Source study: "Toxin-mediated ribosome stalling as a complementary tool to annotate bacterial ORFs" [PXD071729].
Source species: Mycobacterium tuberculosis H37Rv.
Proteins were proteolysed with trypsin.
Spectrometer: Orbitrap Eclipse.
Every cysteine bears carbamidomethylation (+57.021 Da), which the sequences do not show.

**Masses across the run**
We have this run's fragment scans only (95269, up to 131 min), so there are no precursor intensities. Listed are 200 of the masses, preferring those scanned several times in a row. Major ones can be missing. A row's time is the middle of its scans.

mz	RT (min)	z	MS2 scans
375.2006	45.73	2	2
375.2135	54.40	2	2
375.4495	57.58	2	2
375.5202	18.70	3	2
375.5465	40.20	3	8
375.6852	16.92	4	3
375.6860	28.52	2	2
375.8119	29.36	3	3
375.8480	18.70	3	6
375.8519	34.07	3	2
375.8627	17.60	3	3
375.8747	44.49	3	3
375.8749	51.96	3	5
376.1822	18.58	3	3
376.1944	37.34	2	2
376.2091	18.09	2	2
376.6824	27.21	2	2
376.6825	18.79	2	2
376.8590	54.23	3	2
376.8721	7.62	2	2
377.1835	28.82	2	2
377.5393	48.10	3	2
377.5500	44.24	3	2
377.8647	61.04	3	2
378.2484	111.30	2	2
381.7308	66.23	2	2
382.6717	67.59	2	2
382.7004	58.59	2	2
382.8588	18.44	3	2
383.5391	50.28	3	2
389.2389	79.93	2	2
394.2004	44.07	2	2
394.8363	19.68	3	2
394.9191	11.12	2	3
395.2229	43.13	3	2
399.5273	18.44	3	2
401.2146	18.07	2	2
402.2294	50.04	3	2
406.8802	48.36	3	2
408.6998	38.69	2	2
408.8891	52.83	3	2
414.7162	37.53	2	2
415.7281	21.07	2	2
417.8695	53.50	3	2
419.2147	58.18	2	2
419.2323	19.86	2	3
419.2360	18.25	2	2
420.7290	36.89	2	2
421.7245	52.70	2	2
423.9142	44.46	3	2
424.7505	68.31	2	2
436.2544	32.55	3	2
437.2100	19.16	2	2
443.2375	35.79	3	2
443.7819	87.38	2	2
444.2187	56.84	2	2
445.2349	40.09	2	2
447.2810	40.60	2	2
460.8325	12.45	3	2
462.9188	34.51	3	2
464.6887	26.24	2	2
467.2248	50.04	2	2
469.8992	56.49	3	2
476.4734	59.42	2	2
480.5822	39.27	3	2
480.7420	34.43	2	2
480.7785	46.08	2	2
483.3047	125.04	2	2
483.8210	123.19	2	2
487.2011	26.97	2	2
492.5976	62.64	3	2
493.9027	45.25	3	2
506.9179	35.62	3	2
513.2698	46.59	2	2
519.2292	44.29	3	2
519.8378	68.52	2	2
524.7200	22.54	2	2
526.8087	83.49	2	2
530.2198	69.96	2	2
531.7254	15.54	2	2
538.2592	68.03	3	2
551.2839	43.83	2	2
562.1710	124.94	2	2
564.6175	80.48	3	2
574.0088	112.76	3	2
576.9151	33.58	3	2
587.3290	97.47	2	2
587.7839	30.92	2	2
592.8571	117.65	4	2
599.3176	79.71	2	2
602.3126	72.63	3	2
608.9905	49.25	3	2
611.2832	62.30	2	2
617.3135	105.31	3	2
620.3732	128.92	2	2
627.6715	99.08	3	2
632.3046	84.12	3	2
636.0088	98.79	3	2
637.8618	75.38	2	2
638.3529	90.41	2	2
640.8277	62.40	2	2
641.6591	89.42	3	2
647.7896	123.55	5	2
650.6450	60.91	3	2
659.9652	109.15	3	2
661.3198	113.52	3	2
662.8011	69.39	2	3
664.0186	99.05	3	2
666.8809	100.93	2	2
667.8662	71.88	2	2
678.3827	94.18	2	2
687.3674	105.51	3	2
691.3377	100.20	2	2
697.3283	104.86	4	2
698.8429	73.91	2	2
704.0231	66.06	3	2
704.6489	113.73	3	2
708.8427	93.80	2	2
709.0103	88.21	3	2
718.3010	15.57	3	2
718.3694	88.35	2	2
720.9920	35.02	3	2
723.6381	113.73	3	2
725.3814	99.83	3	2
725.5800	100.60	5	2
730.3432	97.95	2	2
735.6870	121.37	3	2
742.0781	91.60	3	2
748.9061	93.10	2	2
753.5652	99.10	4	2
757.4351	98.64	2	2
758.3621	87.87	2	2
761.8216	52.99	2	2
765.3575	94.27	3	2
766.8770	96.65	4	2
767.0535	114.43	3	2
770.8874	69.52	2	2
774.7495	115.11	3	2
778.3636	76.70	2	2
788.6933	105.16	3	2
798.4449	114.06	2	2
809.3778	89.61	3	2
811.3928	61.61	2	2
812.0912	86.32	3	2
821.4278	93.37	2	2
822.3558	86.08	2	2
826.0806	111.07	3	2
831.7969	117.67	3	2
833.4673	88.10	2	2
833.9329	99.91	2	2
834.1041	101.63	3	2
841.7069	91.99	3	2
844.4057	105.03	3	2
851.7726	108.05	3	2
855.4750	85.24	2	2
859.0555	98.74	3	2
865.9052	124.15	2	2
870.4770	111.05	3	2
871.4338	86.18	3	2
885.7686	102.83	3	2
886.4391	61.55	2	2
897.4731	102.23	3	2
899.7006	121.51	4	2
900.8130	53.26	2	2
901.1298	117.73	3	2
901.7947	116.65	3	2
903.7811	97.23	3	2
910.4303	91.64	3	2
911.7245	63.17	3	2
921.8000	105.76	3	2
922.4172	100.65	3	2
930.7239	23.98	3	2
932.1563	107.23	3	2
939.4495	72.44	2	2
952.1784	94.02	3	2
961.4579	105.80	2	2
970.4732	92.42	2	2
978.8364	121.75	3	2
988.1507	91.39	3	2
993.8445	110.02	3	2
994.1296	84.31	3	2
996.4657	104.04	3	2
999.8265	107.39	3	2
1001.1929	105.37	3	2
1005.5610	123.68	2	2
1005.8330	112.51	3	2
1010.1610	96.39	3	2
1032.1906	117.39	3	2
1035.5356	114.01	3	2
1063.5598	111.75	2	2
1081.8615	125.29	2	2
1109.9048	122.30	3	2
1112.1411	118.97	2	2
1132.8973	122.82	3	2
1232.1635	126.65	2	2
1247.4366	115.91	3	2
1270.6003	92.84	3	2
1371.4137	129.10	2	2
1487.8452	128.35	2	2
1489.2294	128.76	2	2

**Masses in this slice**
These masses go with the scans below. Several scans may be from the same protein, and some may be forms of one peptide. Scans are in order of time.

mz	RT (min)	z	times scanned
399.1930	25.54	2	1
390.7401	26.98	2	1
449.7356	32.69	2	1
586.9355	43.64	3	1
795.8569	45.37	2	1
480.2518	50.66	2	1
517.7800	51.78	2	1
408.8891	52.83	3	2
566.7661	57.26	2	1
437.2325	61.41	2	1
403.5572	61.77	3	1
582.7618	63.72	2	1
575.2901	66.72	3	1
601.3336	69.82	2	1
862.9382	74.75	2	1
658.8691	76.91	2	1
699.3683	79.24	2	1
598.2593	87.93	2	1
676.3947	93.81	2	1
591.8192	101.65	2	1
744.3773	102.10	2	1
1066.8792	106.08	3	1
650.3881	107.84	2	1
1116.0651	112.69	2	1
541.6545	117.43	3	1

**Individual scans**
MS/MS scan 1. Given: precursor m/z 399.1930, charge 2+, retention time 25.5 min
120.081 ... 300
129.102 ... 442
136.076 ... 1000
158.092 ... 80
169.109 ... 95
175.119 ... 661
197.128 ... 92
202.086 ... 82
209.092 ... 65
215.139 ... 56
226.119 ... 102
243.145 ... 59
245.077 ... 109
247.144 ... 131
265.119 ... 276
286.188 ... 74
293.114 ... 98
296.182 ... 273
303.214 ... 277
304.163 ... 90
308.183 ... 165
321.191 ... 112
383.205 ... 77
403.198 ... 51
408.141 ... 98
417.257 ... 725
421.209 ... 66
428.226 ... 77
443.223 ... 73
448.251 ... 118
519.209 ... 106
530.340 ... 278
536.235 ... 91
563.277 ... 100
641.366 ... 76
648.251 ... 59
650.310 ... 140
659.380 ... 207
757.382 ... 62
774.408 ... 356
Peak annotations: 175.119 y1, 448.251 y4, 563.277 y5, 650.310 y6, 536.235 b5, 158.092 y1-NH3, 120.081 imm. F
Top candidate: FSDVSSR - 0.99
Looks chimeric with: KYEDEINKR [z=3] - 303.214 y2, 417.257 y3, 421.209 b3, 530.340 y4, 659.380 y5, 774.408 y6

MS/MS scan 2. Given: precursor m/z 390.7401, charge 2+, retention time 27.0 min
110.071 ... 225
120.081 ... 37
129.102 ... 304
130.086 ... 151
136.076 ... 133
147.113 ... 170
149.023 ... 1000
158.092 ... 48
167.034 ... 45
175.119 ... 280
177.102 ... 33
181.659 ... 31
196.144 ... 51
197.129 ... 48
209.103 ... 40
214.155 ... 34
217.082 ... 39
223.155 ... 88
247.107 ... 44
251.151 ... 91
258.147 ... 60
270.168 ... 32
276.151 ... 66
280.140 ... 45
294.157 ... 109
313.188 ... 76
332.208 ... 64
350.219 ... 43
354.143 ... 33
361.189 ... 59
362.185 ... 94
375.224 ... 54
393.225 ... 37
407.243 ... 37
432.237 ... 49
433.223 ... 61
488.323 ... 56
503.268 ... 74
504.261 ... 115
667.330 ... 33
Peak annotations: 147.113 y1, 270.168 y5++, 129.102 y1-H2O, 130.086 y1-NH3, 362.185 b3-NH3, 432.237 b4-H2O, 433.223 b4-NH3, 503.268 b5-H2O, 504.261 b5-NH3, 214.155 a2, 280.140 int HAA, 393.225 int LHAA, 110.071 imm. H
Top candidate: QLHAAIK - 0.90

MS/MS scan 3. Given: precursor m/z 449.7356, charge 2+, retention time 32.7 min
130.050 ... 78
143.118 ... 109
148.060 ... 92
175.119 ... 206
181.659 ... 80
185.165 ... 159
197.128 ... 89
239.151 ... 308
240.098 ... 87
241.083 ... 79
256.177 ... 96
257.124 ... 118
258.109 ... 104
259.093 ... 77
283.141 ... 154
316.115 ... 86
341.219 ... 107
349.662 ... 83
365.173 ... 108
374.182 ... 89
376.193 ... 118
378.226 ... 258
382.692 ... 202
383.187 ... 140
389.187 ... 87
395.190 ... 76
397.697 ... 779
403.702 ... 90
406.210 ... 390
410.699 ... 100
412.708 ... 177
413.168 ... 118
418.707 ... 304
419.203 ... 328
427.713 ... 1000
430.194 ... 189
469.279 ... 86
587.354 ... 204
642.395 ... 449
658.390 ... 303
Peak annotations: 148.060 y1, 430.194 y4, 341.219 b3, 469.279 b4, 130.050 y1-H2O, 258.109 y2-H2O, 259.093 y2-NH3, 316.115 y3-NH3, 413.168 y4-NH3, 185.165 a2
Top candidate: VLQQPGQE - 0.90

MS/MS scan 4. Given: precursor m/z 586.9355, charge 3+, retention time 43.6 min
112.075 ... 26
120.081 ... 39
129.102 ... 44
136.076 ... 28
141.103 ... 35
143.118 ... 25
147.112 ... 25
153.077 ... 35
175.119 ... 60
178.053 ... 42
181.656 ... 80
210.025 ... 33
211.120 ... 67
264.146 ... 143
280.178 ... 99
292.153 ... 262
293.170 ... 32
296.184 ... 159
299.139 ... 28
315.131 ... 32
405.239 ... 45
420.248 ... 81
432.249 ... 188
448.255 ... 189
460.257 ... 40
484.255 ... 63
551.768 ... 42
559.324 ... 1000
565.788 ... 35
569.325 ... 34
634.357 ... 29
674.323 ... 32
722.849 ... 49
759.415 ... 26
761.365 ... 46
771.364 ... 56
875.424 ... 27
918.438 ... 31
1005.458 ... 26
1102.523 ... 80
Peak annotations: 147.112 y1, 484.255 y4, 771.364 y7, 918.438 y8, 1005.458 y9, 1102.523 y10, 551.768 y10++, 129.102 y1-H2O, 143.118 a2, 120.081 imm. F
Top candidate: IGGAENDPSFTADHAEK - 0.90

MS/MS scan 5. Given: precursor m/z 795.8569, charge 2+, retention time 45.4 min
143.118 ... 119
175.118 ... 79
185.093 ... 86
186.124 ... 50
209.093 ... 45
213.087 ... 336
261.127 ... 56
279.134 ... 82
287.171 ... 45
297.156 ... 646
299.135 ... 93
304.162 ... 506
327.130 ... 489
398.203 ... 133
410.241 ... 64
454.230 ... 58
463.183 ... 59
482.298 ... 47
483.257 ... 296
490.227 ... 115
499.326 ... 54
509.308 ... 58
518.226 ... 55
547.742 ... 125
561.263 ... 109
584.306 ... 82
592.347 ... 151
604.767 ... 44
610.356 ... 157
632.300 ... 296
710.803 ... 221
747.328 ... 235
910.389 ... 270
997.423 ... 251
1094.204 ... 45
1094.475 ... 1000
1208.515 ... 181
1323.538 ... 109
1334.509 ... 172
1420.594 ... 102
Peak annotations: 175.118 y1, 304.162 y2, 490.227 y4, 561.263 y5, 632.300 y6, 747.328 y7, 910.389 y8, 997.423 y9, 1094.475 y10, 547.742 y10++, 1208.515 y11, 604.767 y11++, 1323.538 y12, 1420.594 y13, 710.803 y13++, 143.118 a2, 185.093 int PS, 213.087 int PD, 299.135 int NPS, 327.130 int PDN, 463.183 int PSYD
Top candidate: AVPDNPSYDAAADER - 0.99

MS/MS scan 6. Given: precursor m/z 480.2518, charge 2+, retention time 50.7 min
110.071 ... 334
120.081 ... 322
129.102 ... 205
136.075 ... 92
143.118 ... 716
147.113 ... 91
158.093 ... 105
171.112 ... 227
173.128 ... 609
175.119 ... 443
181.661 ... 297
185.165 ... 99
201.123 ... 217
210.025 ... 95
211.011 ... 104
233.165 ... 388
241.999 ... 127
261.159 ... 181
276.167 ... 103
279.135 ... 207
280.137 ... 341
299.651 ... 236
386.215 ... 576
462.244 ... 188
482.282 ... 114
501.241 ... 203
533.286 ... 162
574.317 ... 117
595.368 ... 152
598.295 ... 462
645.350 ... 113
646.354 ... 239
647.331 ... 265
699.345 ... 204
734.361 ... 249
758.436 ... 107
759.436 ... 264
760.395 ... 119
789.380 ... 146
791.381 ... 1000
Peak annotations: 175.119 y1, 386.215 y4, 501.241 y5, 598.295 y6, 299.651 y6++, 699.345 y7, 261.159 b2, 158.093 y1-NH3, 233.165 a2, 120.081 imm. F
Top candidate: LFTPDGPGR - 0.99

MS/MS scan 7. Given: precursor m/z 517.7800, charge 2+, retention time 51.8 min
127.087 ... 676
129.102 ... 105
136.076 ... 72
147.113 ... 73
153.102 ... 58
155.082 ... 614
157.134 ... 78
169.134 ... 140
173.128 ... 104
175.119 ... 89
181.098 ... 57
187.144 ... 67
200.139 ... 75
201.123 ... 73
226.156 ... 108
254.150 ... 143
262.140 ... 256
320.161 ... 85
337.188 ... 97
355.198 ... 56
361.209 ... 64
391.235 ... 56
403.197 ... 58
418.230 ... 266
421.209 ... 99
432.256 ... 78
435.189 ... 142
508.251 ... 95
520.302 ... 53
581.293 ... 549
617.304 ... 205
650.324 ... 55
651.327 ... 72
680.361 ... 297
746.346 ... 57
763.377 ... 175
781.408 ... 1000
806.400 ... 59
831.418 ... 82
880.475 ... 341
Peak annotations: 147.113 y1, 262.140 y2, 361.209 y3, 418.230 y4, 581.293 y5, 680.361 y6, 781.408 y7, 880.475 y8, 155.082 b2, 254.150 b3, 355.198 b4, 129.102 y1-H2O, 337.188 b4-H2O, 127.087 a2, 226.156 a3, 173.128 int VT-CO, 201.123 int VT, 320.161 int VYG, 421.209 int TVYG, 435.189 int YGVD, 136.076 imm. Y
Top candidate: GPVTVYGVDK - 0.99

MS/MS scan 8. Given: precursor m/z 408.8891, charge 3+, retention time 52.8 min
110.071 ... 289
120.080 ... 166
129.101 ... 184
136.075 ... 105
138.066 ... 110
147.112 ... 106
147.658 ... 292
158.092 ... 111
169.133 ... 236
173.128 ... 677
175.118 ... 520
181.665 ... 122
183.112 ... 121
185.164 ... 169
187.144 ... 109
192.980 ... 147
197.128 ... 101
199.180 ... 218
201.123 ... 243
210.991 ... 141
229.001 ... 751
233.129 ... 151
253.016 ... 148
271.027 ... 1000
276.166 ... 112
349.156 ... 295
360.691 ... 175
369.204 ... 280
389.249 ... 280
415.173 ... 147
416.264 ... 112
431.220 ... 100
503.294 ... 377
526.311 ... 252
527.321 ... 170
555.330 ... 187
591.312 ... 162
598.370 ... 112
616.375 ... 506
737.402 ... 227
Peak annotations: 175.118 y1, 276.166 y2, 389.249 y3, 526.311 y4, 737.402 y6, 369.204 y6++, 158.092 y1-NH3, 360.691 y6-NH3++, 197.128 b2-CH4SO, 233.129 a2, 110.071 imm. H
Top candidate: M(ox)LLNPNHLTR - 0.99

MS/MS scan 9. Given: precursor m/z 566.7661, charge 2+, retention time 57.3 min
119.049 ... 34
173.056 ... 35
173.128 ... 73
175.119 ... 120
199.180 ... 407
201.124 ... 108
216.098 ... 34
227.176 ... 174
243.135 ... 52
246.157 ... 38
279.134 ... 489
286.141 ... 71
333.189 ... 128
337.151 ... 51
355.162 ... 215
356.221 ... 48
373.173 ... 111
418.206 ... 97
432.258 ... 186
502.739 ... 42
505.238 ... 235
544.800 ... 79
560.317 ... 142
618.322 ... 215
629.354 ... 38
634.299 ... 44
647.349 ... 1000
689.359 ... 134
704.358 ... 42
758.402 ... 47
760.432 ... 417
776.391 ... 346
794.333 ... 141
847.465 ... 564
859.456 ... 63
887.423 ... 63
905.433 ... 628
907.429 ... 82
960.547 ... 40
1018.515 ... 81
Peak annotations: 175.119 y1, 246.157 y2, 634.299 y6, 794.333 y7, 907.429 y8, 502.739 y9++
Top candidate: AGPLCMAEGAR - 0.90
Looks chimeric with: LLESALSGGER [z=2] - 227.176 b2, 356.221 b3, 418.206 y4, 505.238 y5, 618.322 y6, 689.359 y7, 776.391 y8, 905.433 y9, 1018.515 y10

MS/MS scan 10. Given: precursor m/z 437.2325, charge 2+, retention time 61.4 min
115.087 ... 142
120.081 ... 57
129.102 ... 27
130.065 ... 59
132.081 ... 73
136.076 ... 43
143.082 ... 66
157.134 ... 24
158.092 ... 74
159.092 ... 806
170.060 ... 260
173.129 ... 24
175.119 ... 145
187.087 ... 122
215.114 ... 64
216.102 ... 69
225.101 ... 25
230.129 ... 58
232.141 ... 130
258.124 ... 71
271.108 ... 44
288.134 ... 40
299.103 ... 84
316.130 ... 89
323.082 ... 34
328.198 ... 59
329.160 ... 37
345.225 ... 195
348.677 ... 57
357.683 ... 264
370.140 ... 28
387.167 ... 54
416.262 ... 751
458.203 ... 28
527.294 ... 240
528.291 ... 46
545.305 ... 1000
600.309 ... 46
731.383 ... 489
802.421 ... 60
Peak annotations: 175.119 y1, 232.141 y2, 345.225 y3, 416.262 y4, 545.305 y5, 731.383 y6, 802.421 y7, 143.082 b2, 329.160 b3, 458.203 b4, 158.092 y1-NH3, 215.114 y2-NH3, 328.198 y3-NH3, 527.294 y5-H2O, 357.683 y6-NH3++, 115.087 a2, 230.129 int AW-CO, 258.124 int AW, 288.134 int WE-CO, 316.130 int WE, 387.167 int AWE, 159.092 imm. W
Top candidate: AAWEALGR - 0.99

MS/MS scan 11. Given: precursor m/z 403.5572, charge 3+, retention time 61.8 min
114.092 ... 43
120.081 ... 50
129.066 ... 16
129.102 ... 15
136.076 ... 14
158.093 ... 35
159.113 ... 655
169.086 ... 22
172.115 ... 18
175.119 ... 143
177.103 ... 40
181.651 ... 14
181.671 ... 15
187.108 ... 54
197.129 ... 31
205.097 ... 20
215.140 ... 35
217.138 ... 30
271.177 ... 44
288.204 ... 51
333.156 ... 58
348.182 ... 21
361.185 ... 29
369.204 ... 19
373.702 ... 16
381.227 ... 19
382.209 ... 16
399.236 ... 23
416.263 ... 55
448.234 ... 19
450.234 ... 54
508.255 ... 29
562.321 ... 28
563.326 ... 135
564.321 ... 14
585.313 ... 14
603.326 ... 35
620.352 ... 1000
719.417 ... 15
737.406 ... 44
Relative to scan 8, this peptide measures about 16.00 Da lighter. The peaks in common include that scan's y1, y6 and y6++.
Peak annotations: 175.119 y1, 737.406 y6, 369.204 y6++, 158.093 y1-NH3, 217.138 a2
Top candidate: MLLNPNHLTR - 0.60; alternatively something else - 0.40
Looks chimeric with: SVGFQLR [z=2] - 187.108 b2, 288.204 y2, 416.263 y3, 563.326 y4, 620.352 y5, 719.417 y6

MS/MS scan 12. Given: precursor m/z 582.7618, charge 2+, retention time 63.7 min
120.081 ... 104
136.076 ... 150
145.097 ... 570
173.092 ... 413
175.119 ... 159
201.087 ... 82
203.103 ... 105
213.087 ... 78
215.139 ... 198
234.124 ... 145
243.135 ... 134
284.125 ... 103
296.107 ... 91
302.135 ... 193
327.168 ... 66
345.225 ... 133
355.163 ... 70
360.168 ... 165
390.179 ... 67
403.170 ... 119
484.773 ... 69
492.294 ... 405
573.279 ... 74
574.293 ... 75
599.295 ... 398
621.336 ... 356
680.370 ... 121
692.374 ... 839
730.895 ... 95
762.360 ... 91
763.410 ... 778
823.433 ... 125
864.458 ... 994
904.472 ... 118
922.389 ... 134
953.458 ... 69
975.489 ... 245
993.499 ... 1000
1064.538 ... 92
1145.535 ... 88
Peak annotations: 360.168 y3, 599.295 y6, 762.360 y7, 922.389 y8, 243.135 b2, 215.139 a2, 120.081 imm. F, 136.076 imm. Y
Top candidate: IECYPAAHGF - 0.85; alternatively something else - 0.15

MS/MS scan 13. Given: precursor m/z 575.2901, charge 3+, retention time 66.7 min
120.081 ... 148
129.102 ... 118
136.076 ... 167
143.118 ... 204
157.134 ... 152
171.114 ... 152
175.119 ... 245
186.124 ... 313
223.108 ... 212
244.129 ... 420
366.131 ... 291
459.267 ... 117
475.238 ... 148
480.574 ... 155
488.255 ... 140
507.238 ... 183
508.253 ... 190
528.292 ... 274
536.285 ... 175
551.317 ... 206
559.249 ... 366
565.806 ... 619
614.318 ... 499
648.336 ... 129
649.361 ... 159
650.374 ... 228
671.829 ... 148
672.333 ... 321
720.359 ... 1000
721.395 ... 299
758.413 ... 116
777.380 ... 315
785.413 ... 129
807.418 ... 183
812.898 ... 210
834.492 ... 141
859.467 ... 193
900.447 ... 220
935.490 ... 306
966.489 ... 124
Peak annotations: 175.119 y1, 528.292 y9++, 614.318 y11++, 671.829 y12++, 720.359 y13++, 480.574 y13+++, 777.380 y14++, 812.898 y15++, 171.114 b2, 143.118 a2
Top candidate: VANPDGDVLWRPGGDR - 0.90
Looks chimeric with: SYDILPDDGR [z=2] - 366.131 b3, 559.249 y5, 672.333 y6, 785.413 y7, 900.447 y8

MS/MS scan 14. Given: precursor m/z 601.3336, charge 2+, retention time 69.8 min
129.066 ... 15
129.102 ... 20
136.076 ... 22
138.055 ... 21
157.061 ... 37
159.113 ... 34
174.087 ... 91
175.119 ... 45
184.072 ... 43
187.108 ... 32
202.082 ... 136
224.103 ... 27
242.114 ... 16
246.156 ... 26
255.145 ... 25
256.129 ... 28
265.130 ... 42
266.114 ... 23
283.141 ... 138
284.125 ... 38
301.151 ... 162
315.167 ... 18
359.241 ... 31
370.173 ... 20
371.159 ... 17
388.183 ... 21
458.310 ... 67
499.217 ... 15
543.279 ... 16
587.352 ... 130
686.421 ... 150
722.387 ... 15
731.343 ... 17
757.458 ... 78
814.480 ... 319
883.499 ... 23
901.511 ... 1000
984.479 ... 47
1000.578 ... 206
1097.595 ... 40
Peak annotations: 175.119 y1, 246.156 y2, 359.241 y3, 458.310 y4, 587.352 y5, 686.421 y6, 757.458 y7, 814.480 y8, 901.511 y9, 1000.578 y10, 202.082 b2, 301.151 b3, 388.183 b4, 883.499 y9-H2O, 184.072 b2-H2O, 283.141 b3-H2O, 284.125 b3-NH3, 370.173 b4-H2O, 371.159 b4-NH3, 499.217 b6-NH3, 174.087 a2, 129.066 int GA, 159.113 int SV-CO, 187.108 int SV, 315.167 int VSGA
Top candidate: NSVSGAVEVLAR - 0.99

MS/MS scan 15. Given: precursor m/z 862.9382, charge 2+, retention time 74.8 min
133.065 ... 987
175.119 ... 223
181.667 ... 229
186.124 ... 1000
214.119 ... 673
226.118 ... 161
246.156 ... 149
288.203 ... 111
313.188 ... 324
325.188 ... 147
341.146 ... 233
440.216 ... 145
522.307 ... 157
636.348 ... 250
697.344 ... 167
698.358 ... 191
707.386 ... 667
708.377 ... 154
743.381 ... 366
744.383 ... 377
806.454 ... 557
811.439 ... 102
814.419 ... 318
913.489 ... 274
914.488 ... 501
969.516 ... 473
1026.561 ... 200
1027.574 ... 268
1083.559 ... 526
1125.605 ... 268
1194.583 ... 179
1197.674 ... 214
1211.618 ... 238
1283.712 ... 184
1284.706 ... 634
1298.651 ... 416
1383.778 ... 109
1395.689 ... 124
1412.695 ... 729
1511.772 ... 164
Peak annotations: 175.119 y1, 288.203 y2, 522.307 y4, 636.348 y5, 707.386 y6, 806.454 y7, 969.516 y8, 1083.559 y9, 1211.618 y10, 1298.651 y11, 1412.695 y12, 1511.772 y13, 214.119 b2, 313.188 b3, 1194.583 y10-NH3, 186.124 a2
Top candidate: NVVNSQNYVANYALR - 0.99
Looks chimeric with: DPQVSGLIVAPGNAGTAR [z=2] - 246.156 y2, 341.146 b3, 440.216 b4, 743.381 y8, 814.419 y9, 913.489 y10, 1283.712 y14

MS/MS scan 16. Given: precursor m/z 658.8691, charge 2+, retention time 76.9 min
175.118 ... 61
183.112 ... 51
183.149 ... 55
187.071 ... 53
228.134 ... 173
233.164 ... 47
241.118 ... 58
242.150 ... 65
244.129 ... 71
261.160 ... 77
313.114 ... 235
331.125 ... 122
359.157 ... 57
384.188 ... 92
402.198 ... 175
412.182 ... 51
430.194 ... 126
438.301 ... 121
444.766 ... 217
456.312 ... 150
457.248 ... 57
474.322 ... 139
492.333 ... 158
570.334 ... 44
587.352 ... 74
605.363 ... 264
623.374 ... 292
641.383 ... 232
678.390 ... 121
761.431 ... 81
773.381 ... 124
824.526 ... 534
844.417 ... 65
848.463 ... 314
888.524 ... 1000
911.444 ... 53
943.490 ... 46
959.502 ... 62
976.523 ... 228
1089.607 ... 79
Peak annotations: 175.118 y1, 761.431 y6, 848.463 y7, 976.523 y8, 1089.607 y9, 228.134 b3, 959.502 y8-NH3
Top candidate: GAVIQSTPFLQR - 0.90
Looks chimeric with: ADSGVPIVM(ox)LTAK [z=2] - 187.071 b2, 331.125 b4, 430.194 b5, 678.390 y6, 888.524 y8

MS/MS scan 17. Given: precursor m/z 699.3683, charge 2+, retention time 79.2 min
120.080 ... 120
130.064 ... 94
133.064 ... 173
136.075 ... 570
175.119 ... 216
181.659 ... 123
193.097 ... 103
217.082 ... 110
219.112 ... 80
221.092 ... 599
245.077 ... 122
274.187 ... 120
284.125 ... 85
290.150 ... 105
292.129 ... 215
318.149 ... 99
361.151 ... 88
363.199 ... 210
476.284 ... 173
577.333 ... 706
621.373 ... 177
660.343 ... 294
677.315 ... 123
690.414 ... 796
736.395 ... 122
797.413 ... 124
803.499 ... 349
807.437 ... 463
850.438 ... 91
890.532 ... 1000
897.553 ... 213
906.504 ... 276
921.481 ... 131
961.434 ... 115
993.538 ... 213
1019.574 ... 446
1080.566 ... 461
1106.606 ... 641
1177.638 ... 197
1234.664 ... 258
Peak annotations: 175.119 y1, 363.199 y3, 476.284 y4, 577.333 y5, 690.414 y6, 803.499 y7, 890.532 y8, 1019.574 y9, 1106.606 y10, 1177.638 y11, 1234.664 y12, 221.092 b2, 292.129 b3, 361.151 b4-H2O, 193.097 a2, 217.082 int SE, 136.075 imm. Y
Top candidate: YGASESLITLSTR - 0.99
Looks chimeric with: VAM(ox)SSVADYLAVR [z=2] - 274.187 y2, 318.149 b3, 621.373 y5, 736.395 y6, 807.437 y7, 906.504 y8, 993.538 y9, 1080.566 y10

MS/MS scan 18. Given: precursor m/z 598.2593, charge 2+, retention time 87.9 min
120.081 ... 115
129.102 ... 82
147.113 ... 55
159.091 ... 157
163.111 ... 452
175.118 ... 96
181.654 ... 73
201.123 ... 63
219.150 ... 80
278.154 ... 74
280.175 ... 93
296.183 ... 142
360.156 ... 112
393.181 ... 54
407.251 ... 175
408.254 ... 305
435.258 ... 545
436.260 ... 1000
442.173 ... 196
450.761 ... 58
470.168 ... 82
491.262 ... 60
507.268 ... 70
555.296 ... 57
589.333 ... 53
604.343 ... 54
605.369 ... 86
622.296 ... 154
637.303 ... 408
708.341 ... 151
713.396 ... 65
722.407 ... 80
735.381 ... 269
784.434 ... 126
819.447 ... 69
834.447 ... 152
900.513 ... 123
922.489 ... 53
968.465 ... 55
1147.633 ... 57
Peak annotations: 147.113 y1, 278.154 y2, 393.181 y3, 637.303 y5, 708.341 y6, 129.102 y1-H2O, 470.168 b4-H2O, 120.081 imm. F, 159.091 imm. W
Top candidate: EGDWAPFDMK - 0.99
Looks chimeric with: GGESGSPSTSLVLDQFGR [z=3] - 175.118 y1, 507.268 y4, 622.296 y5, 735.381 y6, 834.447 y7

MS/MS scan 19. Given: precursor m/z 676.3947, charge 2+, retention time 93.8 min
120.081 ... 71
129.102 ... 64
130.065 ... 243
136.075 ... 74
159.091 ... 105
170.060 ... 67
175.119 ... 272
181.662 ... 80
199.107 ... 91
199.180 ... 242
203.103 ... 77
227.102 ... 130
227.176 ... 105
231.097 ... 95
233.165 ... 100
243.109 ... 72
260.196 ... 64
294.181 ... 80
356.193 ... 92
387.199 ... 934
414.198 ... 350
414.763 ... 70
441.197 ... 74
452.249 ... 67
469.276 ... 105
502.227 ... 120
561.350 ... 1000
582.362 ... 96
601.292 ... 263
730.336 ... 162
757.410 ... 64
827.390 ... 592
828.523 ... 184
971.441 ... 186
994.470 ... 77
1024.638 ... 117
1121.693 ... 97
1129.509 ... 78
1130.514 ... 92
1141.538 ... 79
Peak annotations: 260.196 y2, 828.523 y8, 414.763 y8++, 1024.638 y10, 1121.693 y11, 561.350 y11++, 231.097 b2, 129.102 y1-H2O, 203.103 a2, 294.181 int PPV, 452.249 int PVPSA
Top candidate: TEPPVPSAISILK - 0.90
Looks chimeric with: LLGGQLWESAGSPEVDPDR [z=3] - 175.119 y1, 227.176 b2, 387.199 y3, 469.276 b5, 502.227 y4, 582.362 b6, 601.292 y5, 730.336 y6, 827.390 y7, 971.441 y9, 1129.509 y11

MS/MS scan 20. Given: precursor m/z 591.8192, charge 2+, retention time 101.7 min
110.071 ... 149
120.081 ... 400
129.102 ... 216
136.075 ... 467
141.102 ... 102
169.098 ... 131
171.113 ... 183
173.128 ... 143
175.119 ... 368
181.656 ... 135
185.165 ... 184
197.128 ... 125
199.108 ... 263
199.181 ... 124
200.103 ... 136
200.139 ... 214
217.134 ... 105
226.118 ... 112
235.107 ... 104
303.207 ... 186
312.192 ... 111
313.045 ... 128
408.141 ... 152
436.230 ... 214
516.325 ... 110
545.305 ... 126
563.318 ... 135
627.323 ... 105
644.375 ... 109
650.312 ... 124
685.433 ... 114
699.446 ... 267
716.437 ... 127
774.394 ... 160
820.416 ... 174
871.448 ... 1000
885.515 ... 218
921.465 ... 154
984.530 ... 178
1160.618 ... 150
Peak annotations: 175.119 y1, 627.323 y4, 774.394 y5, 871.448 y6, 436.230 y6++, 984.530 y7, 199.108 b2, 312.192 b3, 171.113 a2, 120.081 imm. F, 136.075 imm. Y
Top candidate: TPLPFYVW(kyn)R - 0.85; alternatively something else - 0.15

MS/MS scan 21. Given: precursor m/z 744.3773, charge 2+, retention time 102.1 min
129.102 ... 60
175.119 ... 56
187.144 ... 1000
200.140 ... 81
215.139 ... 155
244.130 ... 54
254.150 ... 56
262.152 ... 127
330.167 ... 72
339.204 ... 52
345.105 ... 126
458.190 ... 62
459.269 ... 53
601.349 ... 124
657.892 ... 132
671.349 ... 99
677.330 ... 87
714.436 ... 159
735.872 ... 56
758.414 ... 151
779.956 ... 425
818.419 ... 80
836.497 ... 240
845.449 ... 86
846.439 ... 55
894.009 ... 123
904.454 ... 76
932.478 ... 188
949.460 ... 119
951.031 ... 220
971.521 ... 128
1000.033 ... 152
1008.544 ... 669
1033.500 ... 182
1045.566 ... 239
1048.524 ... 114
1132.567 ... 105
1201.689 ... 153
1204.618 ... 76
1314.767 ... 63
Peak annotations: 175.119 y1, 459.269 y5, 671.349 y7, 818.419 y8, 949.460 y9, 1048.524 y10, 1204.618 y12, 735.872 parent-NH3++
Top candidate: WPGVVMFPDAGGVR - 0.90
Looks chimeric with: GVSLVENLMGDAVGK [z=2] - 244.130 b3, 677.330 y7, 904.454 y9, 1033.500 y10, 1132.567 y11

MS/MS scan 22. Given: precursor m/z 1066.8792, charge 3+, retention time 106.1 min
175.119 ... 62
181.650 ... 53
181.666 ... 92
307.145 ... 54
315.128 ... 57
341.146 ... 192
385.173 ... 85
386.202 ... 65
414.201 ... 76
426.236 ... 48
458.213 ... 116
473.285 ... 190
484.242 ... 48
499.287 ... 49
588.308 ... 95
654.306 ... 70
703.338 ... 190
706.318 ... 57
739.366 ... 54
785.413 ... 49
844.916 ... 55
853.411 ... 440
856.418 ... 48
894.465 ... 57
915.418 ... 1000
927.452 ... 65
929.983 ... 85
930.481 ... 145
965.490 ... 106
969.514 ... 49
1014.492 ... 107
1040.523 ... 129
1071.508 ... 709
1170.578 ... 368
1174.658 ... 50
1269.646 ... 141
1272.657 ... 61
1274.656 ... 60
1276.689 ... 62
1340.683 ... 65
Peak annotations: 175.119 y1, 473.285 y4, 588.308 y5, 703.338 y6, 915.418 y8, 458.213 y8++, 1014.492 y9, 1071.508 y10, 1170.578 y11, 1269.646 y12, 1340.683 y13, 414.201 b5, 1276.689 b13, 894.465 b18++, 929.983 b19++, 739.366 b8-H2O, 785.413 b16-H2O++, 386.202 a5, 315.128 int GAGE, 930.481 b19++ isotope
Top candidate: VGAGEIETVLLGHPDVAEAAVVGVPDDDLGQR - 0.90

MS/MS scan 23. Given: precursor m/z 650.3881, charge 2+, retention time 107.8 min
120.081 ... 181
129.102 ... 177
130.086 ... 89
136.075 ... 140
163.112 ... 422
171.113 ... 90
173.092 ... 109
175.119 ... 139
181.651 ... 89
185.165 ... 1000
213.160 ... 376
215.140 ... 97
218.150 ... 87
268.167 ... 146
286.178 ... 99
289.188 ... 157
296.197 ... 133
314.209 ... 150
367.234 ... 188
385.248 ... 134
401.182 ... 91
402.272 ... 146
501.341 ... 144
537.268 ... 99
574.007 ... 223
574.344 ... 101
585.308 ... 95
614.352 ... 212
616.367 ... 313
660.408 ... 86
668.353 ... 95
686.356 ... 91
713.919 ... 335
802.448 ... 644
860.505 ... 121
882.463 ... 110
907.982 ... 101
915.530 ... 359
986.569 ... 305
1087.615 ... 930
Peak annotations: 218.150 y2, 289.188 y3, 402.272 y4, 501.341 y5, 616.367 y6, 802.448 y7, 915.530 y8, 986.569 y9, 1087.615 y10, 213.160 b2, 314.209 b3, 385.248 b4, 129.102 y1-H2O, 130.086 y1-NH3, 296.197 b3-H2O, 367.234 b4-H2O, 185.165 a2, 173.092 int TA, 215.140 int IT, 268.167 int ITA-H2O, 286.178 int ITA, 401.182 int WDV
Top candidate: VITALWDVIAAK - 0.99

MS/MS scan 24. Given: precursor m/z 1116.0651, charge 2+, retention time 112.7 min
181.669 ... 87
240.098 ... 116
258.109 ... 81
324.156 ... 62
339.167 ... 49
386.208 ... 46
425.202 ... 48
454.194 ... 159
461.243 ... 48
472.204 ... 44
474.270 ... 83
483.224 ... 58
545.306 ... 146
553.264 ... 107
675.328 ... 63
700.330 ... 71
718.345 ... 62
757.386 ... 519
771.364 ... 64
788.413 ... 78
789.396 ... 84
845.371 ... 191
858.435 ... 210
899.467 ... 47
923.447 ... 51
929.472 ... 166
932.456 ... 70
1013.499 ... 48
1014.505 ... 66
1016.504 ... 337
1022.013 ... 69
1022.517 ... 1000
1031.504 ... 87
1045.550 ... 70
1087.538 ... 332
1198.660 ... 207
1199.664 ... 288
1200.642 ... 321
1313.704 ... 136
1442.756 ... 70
Peak annotations: 474.270 y4, 545.306 y5, 757.386 y7, 858.435 y8, 929.472 y9, 1016.504 y10, 1087.538 y11, 1200.642 y12, 1313.704 y13, 1442.756 y14, 258.109 b2, 472.204 b4, 718.345 b6, 1031.504 b9, 386.208 y3-NH3, 240.098 b2-H2O, 339.167 b3-H2O, 454.194 b4-H2O, 553.264 b5-H2O, 700.330 b6-H2O, 771.364 b7-H2O, 1013.499 b9-H2O, 461.243 int VDVF, 483.224 int PDAAQ
Top candidate: EQVDVFAELLASATPDAAQQK - 0.99

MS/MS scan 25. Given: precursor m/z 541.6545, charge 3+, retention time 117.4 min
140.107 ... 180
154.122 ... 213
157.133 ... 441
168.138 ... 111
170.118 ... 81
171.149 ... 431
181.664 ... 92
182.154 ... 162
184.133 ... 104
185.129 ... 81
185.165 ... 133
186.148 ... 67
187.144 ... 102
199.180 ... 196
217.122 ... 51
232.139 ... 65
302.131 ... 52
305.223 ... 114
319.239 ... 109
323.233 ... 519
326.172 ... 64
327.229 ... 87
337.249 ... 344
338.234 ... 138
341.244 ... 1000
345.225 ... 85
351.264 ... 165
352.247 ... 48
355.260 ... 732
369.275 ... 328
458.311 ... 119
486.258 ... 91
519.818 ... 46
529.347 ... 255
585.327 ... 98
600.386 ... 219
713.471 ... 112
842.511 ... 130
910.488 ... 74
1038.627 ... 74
Peak annotations: 232.139 y2, 345.225 y3, 458.311 y4, 529.347 y5, 600.386 y6, 713.471 y7, 842.511 y8, 1038.627 y10, 519.818 y10++, 185.129 b2, 486.258 b5, 585.327 b6, 910.488 b9, 157.133 a2, 326.172 int PVE
Top candidate: LAVSDVPVELAALIGR - 0.99

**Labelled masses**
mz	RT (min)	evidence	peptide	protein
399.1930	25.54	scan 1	FSDVSSR	menD
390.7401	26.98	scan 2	QLHAAIK	menD
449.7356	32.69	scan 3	VLQQPGQE	Probable conserved membrane protein (O06298)
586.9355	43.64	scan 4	IGGAENDPSFTADHAEK	Probable alanine rich hydrolase (I6XF92)
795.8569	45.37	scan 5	AVPDNPSYDAAADER	Probable alanine rich hydrolase (I6XF92)
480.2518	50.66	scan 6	LFTPDGPGR	Probable alanine rich hydrolase (I6XF92)
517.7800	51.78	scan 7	GPVTVYGVDK	dapD
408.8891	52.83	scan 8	M(ox)LLNPNHLTR	fadE4
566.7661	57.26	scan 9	AGPLCMAEGAR	ephB
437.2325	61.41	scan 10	AAWEALGR	dhmA1
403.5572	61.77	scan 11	MLLNPNHLTR (uncertain)	fadE4, if the peptide is right
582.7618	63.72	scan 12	IECYPAAHGF	Probable alanine rich hydrolase (I6XF92)
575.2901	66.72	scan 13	VANPDGDVLWRPGGDR	Rv1314c
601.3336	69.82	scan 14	NSVSGAVEVLAR	dapD
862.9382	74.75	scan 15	NVVNSQNYVANYALR	fadE4
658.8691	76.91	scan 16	GAVIQSTPFLQR	Probable conserved membrane protein (O06298)
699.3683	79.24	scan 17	YGASESLITLSTR	fadD36
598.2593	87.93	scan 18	EGDWAPFDMK	Probable alanine rich hydrolase (I6XF92)
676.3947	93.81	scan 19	TEPPVPSAISILK	Probable conserved membrane protein (O06298)
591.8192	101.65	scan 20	TPLPFYVW(kyn)R	dhmA1
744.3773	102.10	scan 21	WPGVVMFPDAGGVR	Probable alanine rich hydrolase (I6XF92)
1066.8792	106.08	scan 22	VGAGEIETVLLGHPDVAEAAVVGVPDDDLGQR	fadD36
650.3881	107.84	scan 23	VITALWDVIAAK	fadE4
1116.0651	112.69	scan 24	EQVDVFAELLASATPDAAQQK	fadE4
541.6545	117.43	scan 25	LAVSDVPVELAALIGR	dapD

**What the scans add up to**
- Scans 1 and 2: 2 peptides of 2-succinyl-5-enolpyruvyl-6-hydroxy-3-cyclohexene-1-carboxylate synthase (menD, P9WK11). These scans cover residues 485-491 and 545-551 of its 554 residues.
- Scans 3, 16 and 19: 3 peptides of Probable conserved membrane protein (Rv0347, O06298). These scans cover residues 85-97, 249-260 and 321-328 of its 328 residues.
- Scans 4, 5, 6, 12, 18 and 21: 6 peptides of Probable alanine rich hydrolase (Rv2765, I6XF92). These scans cover residues 19-41, 67-76, 177-193 and 207-231 of its 245 residues.
- Scans 7, 14 and 25: 3 peptides of 2,3,4,5-tetrahydropyridine-2,6-dicarboxylate N-succinyltransferase (dapD, P9WP21). These scans cover residues 42-57, 138-147 and 292-303 of its 317 residues.
- Scans 8, 15, 23 and 24: 4 peptides of Probable acyl-CoA dehydrogenase FadE4 (fadE4, P96414). These scans cover residues 1-10, 207-221, 340-351 and 448-468 of its 568 residues. Scan 11 may belong here too.
- Scans 10 and 20: 2 peptides of Haloalkane dehalogenase 1 (dhmA1, P9WMS3). These scans cover residues 157-165 and 230-237 of its 300 residues.
- Scans 17 and 22: 2 peptides of Probable fatty-acid-CoA ligase FadD36 (Fatty-acid-CoA synthetase) (Fatty-acid-CoA synthase) (fadD36, O05295). These scans cover residues 275-287 and 386-417 of its 473 residues.